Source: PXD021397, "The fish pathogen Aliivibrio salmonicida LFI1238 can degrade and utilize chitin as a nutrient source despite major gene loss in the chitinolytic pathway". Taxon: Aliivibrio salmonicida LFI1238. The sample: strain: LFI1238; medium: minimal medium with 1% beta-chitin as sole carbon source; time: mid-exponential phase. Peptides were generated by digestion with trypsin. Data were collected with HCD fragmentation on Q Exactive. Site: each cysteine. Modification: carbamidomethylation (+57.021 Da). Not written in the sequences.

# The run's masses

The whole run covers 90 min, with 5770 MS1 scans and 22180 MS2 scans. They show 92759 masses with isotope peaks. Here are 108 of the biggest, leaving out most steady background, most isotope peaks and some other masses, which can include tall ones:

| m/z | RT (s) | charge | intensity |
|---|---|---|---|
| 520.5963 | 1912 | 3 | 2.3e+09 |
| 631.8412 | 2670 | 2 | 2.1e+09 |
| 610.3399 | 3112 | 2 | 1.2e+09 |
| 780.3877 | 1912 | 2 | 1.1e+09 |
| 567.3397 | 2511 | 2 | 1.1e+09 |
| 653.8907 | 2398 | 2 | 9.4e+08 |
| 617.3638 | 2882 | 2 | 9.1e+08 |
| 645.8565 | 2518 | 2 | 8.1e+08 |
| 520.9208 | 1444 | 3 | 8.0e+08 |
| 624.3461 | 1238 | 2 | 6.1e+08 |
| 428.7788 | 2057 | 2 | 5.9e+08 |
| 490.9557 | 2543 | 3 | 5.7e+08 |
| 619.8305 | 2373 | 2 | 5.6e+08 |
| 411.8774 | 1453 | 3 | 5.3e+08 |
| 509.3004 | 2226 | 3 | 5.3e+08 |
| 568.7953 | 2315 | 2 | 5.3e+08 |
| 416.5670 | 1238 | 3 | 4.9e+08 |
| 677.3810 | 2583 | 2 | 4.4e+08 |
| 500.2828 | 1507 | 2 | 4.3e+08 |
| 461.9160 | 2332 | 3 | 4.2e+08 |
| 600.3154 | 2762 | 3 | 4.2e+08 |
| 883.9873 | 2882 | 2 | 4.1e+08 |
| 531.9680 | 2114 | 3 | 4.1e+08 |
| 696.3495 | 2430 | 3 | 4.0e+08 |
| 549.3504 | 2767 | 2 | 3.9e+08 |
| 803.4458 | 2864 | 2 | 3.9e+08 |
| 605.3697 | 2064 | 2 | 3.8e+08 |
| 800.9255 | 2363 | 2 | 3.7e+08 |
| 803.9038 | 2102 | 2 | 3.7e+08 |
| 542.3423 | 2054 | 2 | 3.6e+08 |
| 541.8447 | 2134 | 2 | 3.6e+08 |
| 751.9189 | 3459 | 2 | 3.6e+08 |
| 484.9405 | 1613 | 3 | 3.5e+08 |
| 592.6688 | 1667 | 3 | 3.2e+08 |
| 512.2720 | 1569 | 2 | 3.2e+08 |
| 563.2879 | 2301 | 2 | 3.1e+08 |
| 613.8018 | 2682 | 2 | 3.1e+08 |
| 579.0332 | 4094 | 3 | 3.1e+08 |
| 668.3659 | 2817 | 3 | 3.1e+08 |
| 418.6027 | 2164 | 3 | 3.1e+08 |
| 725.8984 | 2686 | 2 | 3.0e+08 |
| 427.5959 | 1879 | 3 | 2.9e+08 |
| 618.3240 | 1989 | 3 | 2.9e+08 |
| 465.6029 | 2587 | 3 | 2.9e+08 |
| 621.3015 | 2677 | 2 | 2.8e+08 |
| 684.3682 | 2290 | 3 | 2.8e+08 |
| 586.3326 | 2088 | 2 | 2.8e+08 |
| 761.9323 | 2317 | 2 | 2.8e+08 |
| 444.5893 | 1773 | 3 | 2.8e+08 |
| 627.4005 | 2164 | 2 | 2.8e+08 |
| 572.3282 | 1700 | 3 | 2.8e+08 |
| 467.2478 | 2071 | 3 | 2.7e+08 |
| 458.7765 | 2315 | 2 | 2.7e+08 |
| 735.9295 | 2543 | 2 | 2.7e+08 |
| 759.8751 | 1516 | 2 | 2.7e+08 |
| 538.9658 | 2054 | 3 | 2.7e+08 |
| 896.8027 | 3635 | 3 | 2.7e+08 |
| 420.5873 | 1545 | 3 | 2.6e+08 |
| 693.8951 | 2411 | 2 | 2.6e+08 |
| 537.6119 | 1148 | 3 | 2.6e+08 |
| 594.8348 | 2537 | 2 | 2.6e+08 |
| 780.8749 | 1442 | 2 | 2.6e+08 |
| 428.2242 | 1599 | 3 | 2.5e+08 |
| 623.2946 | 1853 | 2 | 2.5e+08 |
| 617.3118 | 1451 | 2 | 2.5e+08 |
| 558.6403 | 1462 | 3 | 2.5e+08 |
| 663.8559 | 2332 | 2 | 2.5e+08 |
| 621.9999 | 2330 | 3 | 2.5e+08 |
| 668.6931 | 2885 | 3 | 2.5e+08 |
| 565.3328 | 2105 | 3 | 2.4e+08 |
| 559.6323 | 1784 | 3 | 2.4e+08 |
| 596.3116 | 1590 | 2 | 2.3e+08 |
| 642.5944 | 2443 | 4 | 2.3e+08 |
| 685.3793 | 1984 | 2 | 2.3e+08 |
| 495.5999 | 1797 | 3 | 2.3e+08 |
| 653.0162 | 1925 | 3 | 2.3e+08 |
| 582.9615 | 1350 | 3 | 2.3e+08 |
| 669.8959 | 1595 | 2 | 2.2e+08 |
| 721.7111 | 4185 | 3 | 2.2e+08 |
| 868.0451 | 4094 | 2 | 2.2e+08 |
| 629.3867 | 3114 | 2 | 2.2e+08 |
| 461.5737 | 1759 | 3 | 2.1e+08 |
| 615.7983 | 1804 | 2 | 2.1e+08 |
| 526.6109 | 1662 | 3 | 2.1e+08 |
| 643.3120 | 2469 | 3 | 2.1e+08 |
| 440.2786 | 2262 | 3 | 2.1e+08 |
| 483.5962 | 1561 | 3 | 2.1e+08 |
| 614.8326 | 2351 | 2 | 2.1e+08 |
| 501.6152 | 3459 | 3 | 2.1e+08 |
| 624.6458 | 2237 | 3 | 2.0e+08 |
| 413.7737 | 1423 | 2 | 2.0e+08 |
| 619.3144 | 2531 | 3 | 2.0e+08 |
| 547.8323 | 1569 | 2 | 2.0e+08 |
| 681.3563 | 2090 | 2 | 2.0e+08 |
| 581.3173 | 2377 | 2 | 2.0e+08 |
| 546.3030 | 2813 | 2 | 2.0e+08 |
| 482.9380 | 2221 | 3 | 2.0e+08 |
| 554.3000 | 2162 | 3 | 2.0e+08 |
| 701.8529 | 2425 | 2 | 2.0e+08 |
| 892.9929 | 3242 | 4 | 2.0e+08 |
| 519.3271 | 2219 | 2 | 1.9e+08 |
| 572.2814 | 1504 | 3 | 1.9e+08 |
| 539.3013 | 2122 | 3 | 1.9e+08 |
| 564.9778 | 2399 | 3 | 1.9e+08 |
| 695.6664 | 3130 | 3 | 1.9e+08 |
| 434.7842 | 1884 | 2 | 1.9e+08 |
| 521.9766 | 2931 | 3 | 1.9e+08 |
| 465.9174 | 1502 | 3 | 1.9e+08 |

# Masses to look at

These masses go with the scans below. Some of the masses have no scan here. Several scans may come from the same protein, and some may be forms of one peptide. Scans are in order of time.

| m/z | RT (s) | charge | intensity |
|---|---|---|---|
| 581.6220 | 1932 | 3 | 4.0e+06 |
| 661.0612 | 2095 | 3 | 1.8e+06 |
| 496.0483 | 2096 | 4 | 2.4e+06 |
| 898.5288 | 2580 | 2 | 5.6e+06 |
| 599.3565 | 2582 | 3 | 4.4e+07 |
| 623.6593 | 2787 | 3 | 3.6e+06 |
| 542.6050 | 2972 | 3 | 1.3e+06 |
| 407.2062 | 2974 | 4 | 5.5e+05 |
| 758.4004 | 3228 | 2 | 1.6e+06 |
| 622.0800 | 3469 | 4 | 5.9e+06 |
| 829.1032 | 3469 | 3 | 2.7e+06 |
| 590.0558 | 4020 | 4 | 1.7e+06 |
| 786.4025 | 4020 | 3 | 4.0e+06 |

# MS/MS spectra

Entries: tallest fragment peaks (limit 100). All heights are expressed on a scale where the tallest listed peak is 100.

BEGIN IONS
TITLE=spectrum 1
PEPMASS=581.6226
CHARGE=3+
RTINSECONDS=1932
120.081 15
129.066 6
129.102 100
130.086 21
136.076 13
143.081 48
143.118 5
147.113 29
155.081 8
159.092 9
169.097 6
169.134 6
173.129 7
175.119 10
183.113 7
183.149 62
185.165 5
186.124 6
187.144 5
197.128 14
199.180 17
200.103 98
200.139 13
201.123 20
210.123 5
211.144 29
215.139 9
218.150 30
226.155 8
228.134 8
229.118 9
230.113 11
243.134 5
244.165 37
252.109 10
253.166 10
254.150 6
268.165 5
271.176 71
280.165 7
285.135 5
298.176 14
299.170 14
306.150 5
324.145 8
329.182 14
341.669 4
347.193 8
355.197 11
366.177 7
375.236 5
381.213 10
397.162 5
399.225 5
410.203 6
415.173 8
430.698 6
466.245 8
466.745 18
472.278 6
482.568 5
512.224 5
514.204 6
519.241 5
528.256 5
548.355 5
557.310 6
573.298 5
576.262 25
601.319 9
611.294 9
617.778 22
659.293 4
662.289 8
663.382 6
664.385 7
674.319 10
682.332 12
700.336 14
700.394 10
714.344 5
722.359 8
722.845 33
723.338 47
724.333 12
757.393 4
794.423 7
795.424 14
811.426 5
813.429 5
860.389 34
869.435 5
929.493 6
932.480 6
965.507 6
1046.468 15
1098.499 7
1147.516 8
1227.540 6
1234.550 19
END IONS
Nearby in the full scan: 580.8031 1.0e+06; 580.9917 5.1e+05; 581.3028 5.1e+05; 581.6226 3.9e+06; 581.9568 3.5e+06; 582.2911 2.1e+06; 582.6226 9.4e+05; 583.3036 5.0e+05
Interpreted peaks: y1 (147.113); y2 (218.150); y3 (347.193); y5 (519.241); y6 (576.262); y8 (860.389); y8^2 (430.698); y9 (1046.468); y10 (1147.516); y11 (1234.550); y11^2 (617.778); y12^2 (674.319); y13^2 (722.845); b2 (143.081); b3 (200.103); b4 (299.170); y1-18 (129.102); y1-17 (130.086); y2-18 (200.139); y2-17 (201.123); y3-18 (329.182); a4 (271.176); internal-AGV (228.134); internal-GVP (254.150); internal-PLS-18 (280.165); internal-PLS (298.176); internal-PLST (399.225); internal-STWH (512.224); internal-PLSTWH (722.359); imm F (120.081); imm W (159.092)
Suggested sequence: AAGVPLSTWHFGGDEAK 0.99
Likely also present: HNYLTAITQVEVEPK/3 at m/z 581.31, with y2 (244.165); b2 (252.109); b3 (415.173); y4 (472.278); b4 (528.256); y5 (601.319); b6 (700.336); b7 (813.429); y8 (929.493)

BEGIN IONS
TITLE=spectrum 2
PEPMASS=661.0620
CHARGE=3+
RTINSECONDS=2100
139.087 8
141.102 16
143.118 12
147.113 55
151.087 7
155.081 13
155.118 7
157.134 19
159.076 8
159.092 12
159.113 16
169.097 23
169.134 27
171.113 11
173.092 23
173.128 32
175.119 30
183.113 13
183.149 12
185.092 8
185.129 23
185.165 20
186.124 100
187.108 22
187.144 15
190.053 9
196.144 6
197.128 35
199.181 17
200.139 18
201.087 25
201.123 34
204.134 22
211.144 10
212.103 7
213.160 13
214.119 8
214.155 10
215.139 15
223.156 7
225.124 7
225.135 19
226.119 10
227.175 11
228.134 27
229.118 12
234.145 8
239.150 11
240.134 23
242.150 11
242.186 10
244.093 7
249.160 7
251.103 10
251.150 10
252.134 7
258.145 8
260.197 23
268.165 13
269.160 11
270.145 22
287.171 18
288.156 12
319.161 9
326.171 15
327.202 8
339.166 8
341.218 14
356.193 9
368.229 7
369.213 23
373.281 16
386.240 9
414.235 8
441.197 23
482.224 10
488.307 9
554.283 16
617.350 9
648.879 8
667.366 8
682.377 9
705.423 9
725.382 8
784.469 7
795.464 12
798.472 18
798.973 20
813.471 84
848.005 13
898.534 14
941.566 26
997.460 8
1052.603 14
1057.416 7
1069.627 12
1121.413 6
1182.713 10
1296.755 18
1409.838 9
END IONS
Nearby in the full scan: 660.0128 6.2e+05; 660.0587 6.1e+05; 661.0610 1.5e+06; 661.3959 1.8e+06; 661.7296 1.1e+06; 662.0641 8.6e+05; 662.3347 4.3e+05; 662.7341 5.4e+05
Interpreted peaks: y1 (147.113); y2 (260.197); y3 (373.281); y3^2 (187.144); y4 (488.307); y5 (617.350); y7 (813.471); y8 (941.566); y9 (1069.627); y10 (1182.713); y11 (1296.755); y11^2 (648.879); y12 (1409.838); y12^2 (705.423); y14^2 (798.472); y15^2 (848.005); y16^2 (898.534); b2 (186.124); b3 (287.171); b4 (386.240); y2-18 (242.186); y7-18 (795.464); y9-17 (1052.603); b2-17 (169.097); b3-18 (269.160); b3-17 (270.145); b4-18 (368.229); b4-17 (369.213); b5-18^2 (228.134); internal-TVS (288.156); internal-PVE (326.171); internal-VIN (327.202); internal-INL (341.218); internal-NLQ (356.193); internal-SVIN (414.235); internal-PVED (441.197); internal-PVEDL (554.283); internal-PVEDLL (667.366); y14^2 13C (798.973)
Suggested sequence: GKTVSVINLQKPVEDLLK 0.99

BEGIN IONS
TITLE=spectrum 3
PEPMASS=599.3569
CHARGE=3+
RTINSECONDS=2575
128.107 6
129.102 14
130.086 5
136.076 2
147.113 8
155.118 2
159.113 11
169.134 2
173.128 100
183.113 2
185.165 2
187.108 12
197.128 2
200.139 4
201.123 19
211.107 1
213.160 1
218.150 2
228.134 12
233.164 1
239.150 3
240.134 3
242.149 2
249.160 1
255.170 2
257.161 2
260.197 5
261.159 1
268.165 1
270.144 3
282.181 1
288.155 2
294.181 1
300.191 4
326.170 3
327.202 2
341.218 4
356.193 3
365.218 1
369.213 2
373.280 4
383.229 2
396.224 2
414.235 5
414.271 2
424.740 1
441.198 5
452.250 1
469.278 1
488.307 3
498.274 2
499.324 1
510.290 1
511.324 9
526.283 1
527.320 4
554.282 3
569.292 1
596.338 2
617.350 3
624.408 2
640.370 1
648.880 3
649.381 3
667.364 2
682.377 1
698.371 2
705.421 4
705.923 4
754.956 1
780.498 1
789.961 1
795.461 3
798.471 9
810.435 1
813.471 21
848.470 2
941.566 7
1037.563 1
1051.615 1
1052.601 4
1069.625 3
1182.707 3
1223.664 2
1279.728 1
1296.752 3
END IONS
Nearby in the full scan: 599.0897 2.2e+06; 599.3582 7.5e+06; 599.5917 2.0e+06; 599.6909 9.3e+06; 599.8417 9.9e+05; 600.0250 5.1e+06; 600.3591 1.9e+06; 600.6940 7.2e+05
Compared with scan 2, the neutral mass is about 185.12 Da lighter. The peaks in common include that scan's y7, y8, y9, y10, y11, y11^2, y12^2 and y14^2. Shifted by that mass: scan 2's b4 to 201.123 (b2 here).
Interpreted peaks: y1 (147.113); y2 (260.197); y3 (373.280); y4 (488.307); y5 (617.350); y7 (813.471); y8 (941.566); y9 (1069.625); y10 (1182.707); y11 (1296.752); y11^2 (648.880); y12^2 (705.421); y13^2 (754.956); y14^2 (798.471); b2 (201.123); b3 (288.155); y1-18 (129.102); y1-17 (130.086); y7-18 (795.461); y9-18 (1051.615); y9-17 (1052.601); y11-17 (1279.728); y11-17^2 (640.370); y14-17^2 (789.961); b2-18 (183.113); b3-18 (270.144); b4-18 (369.213); b6-18 (596.338); a2 (173.128); internal-VS-28 (159.113); internal-PV-28 (169.134); internal-VI-28 (185.165); internal-VS (187.108); internal-PV (197.128); internal-IN-28 (200.139); internal-VI (213.160); internal-IN (228.134); internal-LQ (242.149); internal-QK (257.161); internal-SVI-18 (282.181); internal-SVI (300.191); internal-PVE (326.170); internal-VIN (327.202); internal-INL (341.218); internal-NLQ (356.193); internal-SVIN (414.235); internal-PVED (441.198); internal-INLQ (469.278); internal-PVEDL (554.282); internal-PVEDLL (667.364); y11^2 13C (649.381); y12^2 13C (705.923)
Suggested sequence: TVSVINLQKPVEDLLK 0.99

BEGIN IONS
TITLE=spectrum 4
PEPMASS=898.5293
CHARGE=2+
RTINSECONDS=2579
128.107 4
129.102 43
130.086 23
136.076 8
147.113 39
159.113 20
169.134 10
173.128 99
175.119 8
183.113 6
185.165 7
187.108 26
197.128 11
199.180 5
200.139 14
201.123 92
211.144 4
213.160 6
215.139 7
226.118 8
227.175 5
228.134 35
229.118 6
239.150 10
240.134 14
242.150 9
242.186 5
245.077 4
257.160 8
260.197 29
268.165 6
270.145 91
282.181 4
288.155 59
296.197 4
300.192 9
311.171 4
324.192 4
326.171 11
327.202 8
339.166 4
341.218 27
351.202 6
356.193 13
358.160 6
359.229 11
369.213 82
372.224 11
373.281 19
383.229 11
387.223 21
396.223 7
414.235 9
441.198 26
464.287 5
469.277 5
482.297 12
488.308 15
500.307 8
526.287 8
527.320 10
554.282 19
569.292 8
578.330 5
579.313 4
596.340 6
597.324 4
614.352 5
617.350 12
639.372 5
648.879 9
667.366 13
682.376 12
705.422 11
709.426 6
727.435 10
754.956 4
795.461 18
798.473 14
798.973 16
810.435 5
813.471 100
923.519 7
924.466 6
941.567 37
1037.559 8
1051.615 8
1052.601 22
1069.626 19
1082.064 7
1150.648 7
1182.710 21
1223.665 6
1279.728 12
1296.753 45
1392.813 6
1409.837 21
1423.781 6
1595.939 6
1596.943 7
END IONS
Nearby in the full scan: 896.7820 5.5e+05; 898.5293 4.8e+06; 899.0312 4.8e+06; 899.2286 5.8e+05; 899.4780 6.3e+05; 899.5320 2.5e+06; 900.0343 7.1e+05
Same neutral mass as scan 3, in a different charge state and at about the same time. Recurring here: that scan's y8, y9, y10, y11, y11^2, y12^2, y13^2 and y14^2.
Interpreted peaks: y1 (147.113); y2 (260.197); y3 (373.281); y4 (488.308); y5 (617.350); y7 (813.471); y8 (941.567); y9 (1069.626); y10 (1182.710); y11 (1296.753); y11^2 (648.879); y12 (1409.837); y12^2 (705.422); y13^2 (754.956); y14 (1595.939); y14^2 (798.473); b2 (201.123); b3 (288.155); b4 (387.223); b5 (500.307); b6 (614.352); b7 (727.435); b13 (1423.781); y1-18 (129.102); y1-17 (130.086); y2-18 (242.186); y7-18 (795.461); y9-18 (1051.615); y9-17 (1052.601); y11-17 (1279.728); y12-17 (1392.813); b2-18 (183.113); b3-18 (270.145); b4-18 (369.213); b5-18 (482.297); b6-18 (596.340); b6-17 (597.324); b7-18 (709.426); a2 (173.128); a4 (359.229); internal-VS-28 (159.113); internal-PV-28 (169.134); internal-VI-28 (185.165); internal-VS (187.108); internal-PV (197.128); internal-LL-28 (199.180); internal-IN-28 (200.139); internal-VI (213.160); internal-LL (227.175); internal-IN (228.134); internal-VE (229.118); internal-LQ (242.150); internal-ED (245.077); internal-QK (257.160); internal-SVI-18 (282.181); internal-SVI (300.192); internal-PVE (326.171); internal-VIN (327.202); internal-INL (341.218); internal-NLQ (356.193); internal-EDL (358.160); internal-SVIN (414.235); internal-PVED (441.198); internal-INLQ (469.277); internal-PVEDL (554.282); internal-PVEDLL (667.366); y14^2 13C (798.973); y14 13C (1596.943)
Suggested sequence: TVSVINLQKPVEDLLK 0.99

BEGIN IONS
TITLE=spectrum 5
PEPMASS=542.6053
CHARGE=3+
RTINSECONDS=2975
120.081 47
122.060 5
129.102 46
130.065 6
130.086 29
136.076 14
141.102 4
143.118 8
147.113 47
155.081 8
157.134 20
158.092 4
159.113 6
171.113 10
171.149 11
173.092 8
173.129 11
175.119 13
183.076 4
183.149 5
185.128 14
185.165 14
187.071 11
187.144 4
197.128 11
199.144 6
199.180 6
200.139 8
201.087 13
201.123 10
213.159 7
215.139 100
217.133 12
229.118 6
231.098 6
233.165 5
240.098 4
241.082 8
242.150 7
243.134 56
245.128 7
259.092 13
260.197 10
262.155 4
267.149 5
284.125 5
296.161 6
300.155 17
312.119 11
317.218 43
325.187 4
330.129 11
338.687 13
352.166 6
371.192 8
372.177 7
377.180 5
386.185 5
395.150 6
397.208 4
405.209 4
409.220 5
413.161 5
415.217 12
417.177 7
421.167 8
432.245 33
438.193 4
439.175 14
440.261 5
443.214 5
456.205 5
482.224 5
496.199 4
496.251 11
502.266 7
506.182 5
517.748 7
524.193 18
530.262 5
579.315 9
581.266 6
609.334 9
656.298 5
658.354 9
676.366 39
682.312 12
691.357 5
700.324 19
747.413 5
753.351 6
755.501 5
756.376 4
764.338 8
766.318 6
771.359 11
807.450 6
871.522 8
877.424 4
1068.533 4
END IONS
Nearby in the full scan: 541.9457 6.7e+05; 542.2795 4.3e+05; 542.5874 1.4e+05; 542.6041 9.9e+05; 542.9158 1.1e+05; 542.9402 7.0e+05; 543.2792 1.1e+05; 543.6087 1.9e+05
Interpreted peaks: y1 (147.113); y2 (260.197); y3 (317.218); y3^2 (159.113); y4 (432.245); b2 (187.071); b3 (300.155); b4 (397.208); y1-18 (129.102); y1-17 (130.086); y4-17 (415.217); internal-QAW (386.185); imm F (120.081)
Suggested sequence: Q[+0.9840]GIPHFQAWQDGLK 0.95

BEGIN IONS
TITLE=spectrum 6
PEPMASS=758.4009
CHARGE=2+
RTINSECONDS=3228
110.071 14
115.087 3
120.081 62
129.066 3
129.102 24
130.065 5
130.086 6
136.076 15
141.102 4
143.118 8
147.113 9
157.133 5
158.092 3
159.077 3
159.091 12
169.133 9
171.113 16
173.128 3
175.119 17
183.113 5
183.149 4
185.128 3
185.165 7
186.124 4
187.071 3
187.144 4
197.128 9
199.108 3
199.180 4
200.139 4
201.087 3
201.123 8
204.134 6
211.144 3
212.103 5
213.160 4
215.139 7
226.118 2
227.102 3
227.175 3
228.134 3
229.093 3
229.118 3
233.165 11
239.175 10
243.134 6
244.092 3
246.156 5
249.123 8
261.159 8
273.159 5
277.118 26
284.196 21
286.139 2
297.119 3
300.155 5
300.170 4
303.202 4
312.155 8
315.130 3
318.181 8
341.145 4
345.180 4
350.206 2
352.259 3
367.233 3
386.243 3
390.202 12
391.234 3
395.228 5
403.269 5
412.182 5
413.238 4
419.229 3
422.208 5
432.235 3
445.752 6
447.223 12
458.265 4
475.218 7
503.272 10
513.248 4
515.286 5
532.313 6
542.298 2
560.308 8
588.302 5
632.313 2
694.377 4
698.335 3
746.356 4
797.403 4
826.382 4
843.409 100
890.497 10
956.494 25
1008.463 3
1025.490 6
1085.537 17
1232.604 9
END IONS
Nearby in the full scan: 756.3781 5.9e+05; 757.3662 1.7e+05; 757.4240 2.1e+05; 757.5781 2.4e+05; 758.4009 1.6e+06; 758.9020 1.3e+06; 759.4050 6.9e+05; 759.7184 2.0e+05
Interpreted peaks: y1 (175.119); y2 (246.156); y3 (432.235); y4 (503.272); y5 (632.313); y6 (746.356); y7 (843.409); y7^2 (422.208); y8 (956.494); y9 (1085.537); y10 (1232.604); b2 (171.113); b3 (284.196); b5 (560.308); y1-17 (158.092); y7-17 (826.382); b5-18 (542.298); a2 (143.118); a5 (532.313); internal-LP-28 (183.149); internal-EA (201.087); internal-LP (211.144); internal-PN (212.103); internal-EL-28 (215.139); internal-LF-28 (233.165); internal-EL (243.134); internal-NE (244.092); internal-FE-28 (249.123); internal-LF (261.159); internal-FE (277.118); internal-NEA-18 (297.119); internal-NEA (315.130); internal-GLF (318.181); internal-PNE (341.145); internal-LFE (390.202); internal-PNEA (412.182); internal-GLFE (447.223); imm F (120.081); imm W (159.091)
Suggested sequence: LGLFELPNEAWAR 0.99

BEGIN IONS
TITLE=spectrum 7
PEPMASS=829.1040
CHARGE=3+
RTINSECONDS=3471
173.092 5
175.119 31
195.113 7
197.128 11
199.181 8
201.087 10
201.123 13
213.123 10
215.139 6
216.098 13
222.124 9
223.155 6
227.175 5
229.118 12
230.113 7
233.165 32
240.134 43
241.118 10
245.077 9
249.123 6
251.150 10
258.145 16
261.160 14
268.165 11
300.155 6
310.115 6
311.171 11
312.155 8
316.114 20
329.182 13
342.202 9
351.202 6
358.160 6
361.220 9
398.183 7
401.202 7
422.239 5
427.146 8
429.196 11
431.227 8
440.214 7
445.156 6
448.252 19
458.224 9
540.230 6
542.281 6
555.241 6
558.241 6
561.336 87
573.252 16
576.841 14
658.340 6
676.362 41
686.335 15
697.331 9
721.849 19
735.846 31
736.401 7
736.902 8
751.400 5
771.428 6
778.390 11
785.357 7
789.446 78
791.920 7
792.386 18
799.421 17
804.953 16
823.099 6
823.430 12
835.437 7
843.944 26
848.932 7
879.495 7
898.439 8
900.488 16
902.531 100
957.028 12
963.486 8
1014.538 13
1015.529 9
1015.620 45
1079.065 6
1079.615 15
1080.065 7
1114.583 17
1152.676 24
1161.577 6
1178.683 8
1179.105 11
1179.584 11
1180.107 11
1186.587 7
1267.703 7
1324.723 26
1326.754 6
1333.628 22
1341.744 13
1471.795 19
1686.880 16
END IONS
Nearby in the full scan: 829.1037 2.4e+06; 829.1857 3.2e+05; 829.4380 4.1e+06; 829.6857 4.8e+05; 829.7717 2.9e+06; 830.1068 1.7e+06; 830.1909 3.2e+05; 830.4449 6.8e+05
Interpreted peaks: y1 (175.119); y3 (361.220); y4 (448.252); y5 (561.336); y6 (676.362); y7 (789.446); y8 (902.531); y9 (1015.620); y10 (1152.676); y10^2 (576.841); y11 (1267.703); y12 (1324.723); y13 (1471.795); y13^2 (736.401); y15 (1686.880); y15^2 (843.944); y16^2 (900.488); y17^2 (957.028); y18^2 (1014.538); y19^2 (1079.065); y20^2 (1114.583); y21^2 (1179.105); b2 (258.145); b3 (329.182); b4 (458.224); b5 (573.252); b6 (686.335); b7 (799.421); b10 (1161.577); b12 (1333.628); b13^2 (735.846); b14^2 (792.386); b15^2 (848.932); y4-17 (431.227); y14-17^2 (791.920); y15-17^2 (835.437); b2-18 (240.134); b2-17 (241.118); b3-18 (311.171); b3-17 (312.155); b4-18 (440.214); b5-18 (555.241); a6 (658.340); a7 (771.428); precursor-18^3 (823.099); precursor-17^3 (823.430); internal-EA-28 (173.092); internal-LL-28 (199.181); internal-EA (201.087); internal-LS (201.123); internal-SQ (216.098); internal-HL-28 (223.155); internal-LL (227.175); internal-DL (229.118); internal-ED (245.077); internal-HL (251.150); internal-GDH (310.115); internal-AED (316.114); internal-DLL (342.202); internal-EDL (358.160); internal-AEDL (429.196); internal-EAED (445.156); y13^2 13C (736.902)
Suggested sequence: KEAEDLLSQFGDHLILDLSSVR 0.99
Likely also present: FLTQPYHVAEVFTGDPGIYVSLKDTLAGFK/4 at m/z 829.19, with b2 (261.160); y3 (351.202); y4 (422.239); y7 (751.400); y8 (879.495); y10 (1079.615); y11 (1178.683); b10 (1186.587); y12 (1341.744)

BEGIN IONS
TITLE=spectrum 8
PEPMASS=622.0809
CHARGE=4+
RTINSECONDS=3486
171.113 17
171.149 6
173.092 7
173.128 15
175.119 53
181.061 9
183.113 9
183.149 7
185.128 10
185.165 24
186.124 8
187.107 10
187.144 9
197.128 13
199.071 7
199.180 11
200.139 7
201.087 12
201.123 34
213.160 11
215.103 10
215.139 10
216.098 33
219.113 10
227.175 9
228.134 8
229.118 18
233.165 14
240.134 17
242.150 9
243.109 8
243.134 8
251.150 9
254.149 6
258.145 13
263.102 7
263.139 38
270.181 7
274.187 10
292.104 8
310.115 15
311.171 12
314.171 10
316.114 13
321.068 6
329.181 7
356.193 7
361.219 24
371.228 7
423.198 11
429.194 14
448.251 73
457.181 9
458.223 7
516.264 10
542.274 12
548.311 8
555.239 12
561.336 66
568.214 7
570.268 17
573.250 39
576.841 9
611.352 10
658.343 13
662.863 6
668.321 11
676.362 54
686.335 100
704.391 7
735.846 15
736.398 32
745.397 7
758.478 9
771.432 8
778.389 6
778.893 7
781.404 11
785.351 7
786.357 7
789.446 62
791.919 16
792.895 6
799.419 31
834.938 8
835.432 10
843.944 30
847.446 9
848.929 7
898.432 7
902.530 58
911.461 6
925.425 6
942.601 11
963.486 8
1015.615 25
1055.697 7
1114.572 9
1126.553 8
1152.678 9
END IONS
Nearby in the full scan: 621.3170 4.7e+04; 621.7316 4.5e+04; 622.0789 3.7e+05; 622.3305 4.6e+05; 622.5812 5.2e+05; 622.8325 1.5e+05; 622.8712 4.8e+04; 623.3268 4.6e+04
The same neutral mass as scan 7, at another charge and at about the same time. The peaks in common include that scan's y7, y8, y9, y10, y10^2, y13^2, y15^2 and y20^2.
Interpreted peaks: y1 (175.119); y2 (274.187); y3 (361.219); y4 (448.251); y5 (561.336); y6 (676.362); y7 (789.446); y8 (902.530); y9 (1015.615); y10 (1152.678); y10^2 (576.841); y12^2 (662.863); y13^2 (736.398); y15^2 (843.944); y20^2 (1114.572); b2 (258.145); b3 (329.181); b4 (458.223); b5 (573.250); b6 (686.335); b7 (799.419); b13^2 (735.846); b15^2 (848.929); y7-18 (771.432); y14-17^2 (791.919); y15-18^2 (834.938); y15-17^2 (835.432); b2-18 (240.134); b3-18 (311.171); b5-18 (555.239); b6-18 (668.321); b7-18 (781.404); a6 (658.343); internal-EA-28 (173.092); internal-LS-28 (173.128); internal-LS-18 (183.113); internal-SV (187.107); internal-LL-28 (199.180); internal-EA (201.087); internal-LS (201.123); internal-SQ (216.098); internal-LL (227.175); internal-DL (229.118); internal-HL (251.150); internal-GDH (310.115); internal-AED (316.114); internal-GDHL (423.198); internal-AEDL (429.194); internal-FGDH (457.181)
Suggested sequence: KEAEDLLSQFGDHLILDLSSVR 0.99

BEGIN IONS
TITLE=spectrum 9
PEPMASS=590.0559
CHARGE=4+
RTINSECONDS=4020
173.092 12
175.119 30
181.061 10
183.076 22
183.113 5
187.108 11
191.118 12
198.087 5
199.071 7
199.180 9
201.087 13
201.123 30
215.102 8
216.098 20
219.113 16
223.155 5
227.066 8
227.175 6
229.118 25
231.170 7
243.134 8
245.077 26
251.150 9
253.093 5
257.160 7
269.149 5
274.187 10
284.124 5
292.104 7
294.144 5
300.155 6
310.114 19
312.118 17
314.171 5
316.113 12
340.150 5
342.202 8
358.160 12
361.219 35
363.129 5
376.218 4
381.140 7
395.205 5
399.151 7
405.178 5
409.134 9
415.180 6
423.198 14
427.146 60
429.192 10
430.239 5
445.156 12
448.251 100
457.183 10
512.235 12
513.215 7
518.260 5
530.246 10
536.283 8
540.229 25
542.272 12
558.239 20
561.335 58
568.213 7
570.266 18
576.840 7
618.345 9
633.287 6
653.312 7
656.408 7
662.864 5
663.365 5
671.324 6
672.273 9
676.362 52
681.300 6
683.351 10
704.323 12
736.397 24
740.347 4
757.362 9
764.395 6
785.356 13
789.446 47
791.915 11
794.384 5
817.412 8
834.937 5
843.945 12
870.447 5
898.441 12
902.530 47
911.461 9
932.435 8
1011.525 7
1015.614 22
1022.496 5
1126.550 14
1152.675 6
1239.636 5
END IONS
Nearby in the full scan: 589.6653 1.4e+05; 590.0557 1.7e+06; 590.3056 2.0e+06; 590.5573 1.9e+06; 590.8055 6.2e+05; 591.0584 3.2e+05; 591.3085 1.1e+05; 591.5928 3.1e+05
Compared with scan 7, the neutral mass is about 128.10 Da lighter. Recurring here: that scan's y6, y7, y8, y9, y10, y10^2, y13^2 and y15^2. Moved by the same mass: scan 7's b3 to 201.087 (b2 here), b5 to 445.156 (b4 here), b6 to 558.239 (b5 here), b7 to 671.324 (b6 here).
Interpreted peaks: y1 (175.119); y2 (274.187); y3 (361.219); y4 (448.251); y5 (561.335); y6 (676.362); y7 (789.446); y8 (902.530); y9 (1015.614); y10 (1152.675); y10^2 (576.840); y12^2 (662.864); y13^2 (736.397); y15^2 (843.945); b2 (201.087); b4 (445.156); b5 (558.239); b6 (671.324); y2-17 (257.160); y4-18 (430.239); y14-17^2 (791.915); y15-18^2 (834.937); b2-18 (183.076); b3-18 (312.118); b4-18 (427.146); b5-18 (540.229); b6-18 (653.312); b7-18 (740.347); a2 (173.092); a5 (530.246); internal-LS-18 (183.113); internal-SV (187.108); internal-SQ-18 (198.087); internal-LL-28 (199.180); internal-LS (201.123); internal-SQ (216.098); internal-HL-28 (223.155); internal-ED-18 (227.066); internal-LL (227.175); internal-DL (229.118); internal-ED (245.077); internal-HL (251.150); internal-DH (253.093); internal-GDH (310.114); internal-AED (316.113); internal-EDL-18 (340.150); internal-DLL (342.202); internal-EDL (358.160); internal-GDHL (423.198); internal-FGDH (457.183); y12^2 13C (663.365)
Suggested sequence: EAEDLLSQFGDHLILDLSSVR 0.99

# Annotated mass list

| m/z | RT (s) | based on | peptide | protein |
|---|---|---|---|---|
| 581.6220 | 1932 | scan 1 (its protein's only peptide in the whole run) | AAGVPLSTWHFGGDEAK | chb (rests on one peptide) |
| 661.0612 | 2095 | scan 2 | GKTVSVINLQKPVEDLLK | Anti-sigma factor antagonist (B6EQV4) |
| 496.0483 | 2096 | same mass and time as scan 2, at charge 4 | GKTVSVINLQKPVEDLLK | Anti-sigma factor antagonist (B6EQV4) |
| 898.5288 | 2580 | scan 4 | TVSVINLQKPVEDLLK | Anti-sigma factor antagonist (B6EQV4) |
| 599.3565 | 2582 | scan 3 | TVSVINLQKPVEDLLK | Anti-sigma factor antagonist (B6EQV4) |
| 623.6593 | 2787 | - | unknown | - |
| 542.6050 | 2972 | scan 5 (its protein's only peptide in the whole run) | Q[+0.9840]GIPHFQAWQDGLK | chb (rests on one peptide) |
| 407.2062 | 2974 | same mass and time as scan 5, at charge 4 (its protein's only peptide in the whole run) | Q[+0.9840]GIPHFQAWQDGLK | chb (rests on one peptide) |
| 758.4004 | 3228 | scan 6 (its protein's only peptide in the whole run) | LGLFELPNEAWAR | Acetyltransferase (B6EHF3) (rests on one peptide) |
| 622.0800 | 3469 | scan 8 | KEAEDLLSQFGDHLILDLSSVR | Anti-sigma factor antagonist (B6EQV4) |
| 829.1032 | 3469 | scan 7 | KEAEDLLSQFGDHLILDLSSVR | Anti-sigma factor antagonist (B6EQV4) |
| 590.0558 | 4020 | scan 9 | EAEDLLSQFGDHLILDLSSVR | Anti-sigma factor antagonist (B6EQV4) |
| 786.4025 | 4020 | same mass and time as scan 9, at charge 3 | EAEDLLSQFGDHLILDLSSVR | Anti-sigma factor antagonist (B6EQV4) |

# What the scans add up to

- Scans 1 and 5: 2 peptides of beta-N-acetylhexosaminidase (chb, B6EQ37). These scans cover residues 519-535 and 603-616 of its 881 residues.
- Scans 2, 3, 4, 7, 8 and 9: 4 peptides of Anti-sigma factor antagonist (VSAL_II0328, B6EQV4). These scans cover residues 18-39 and 58-75 of its 97 residues.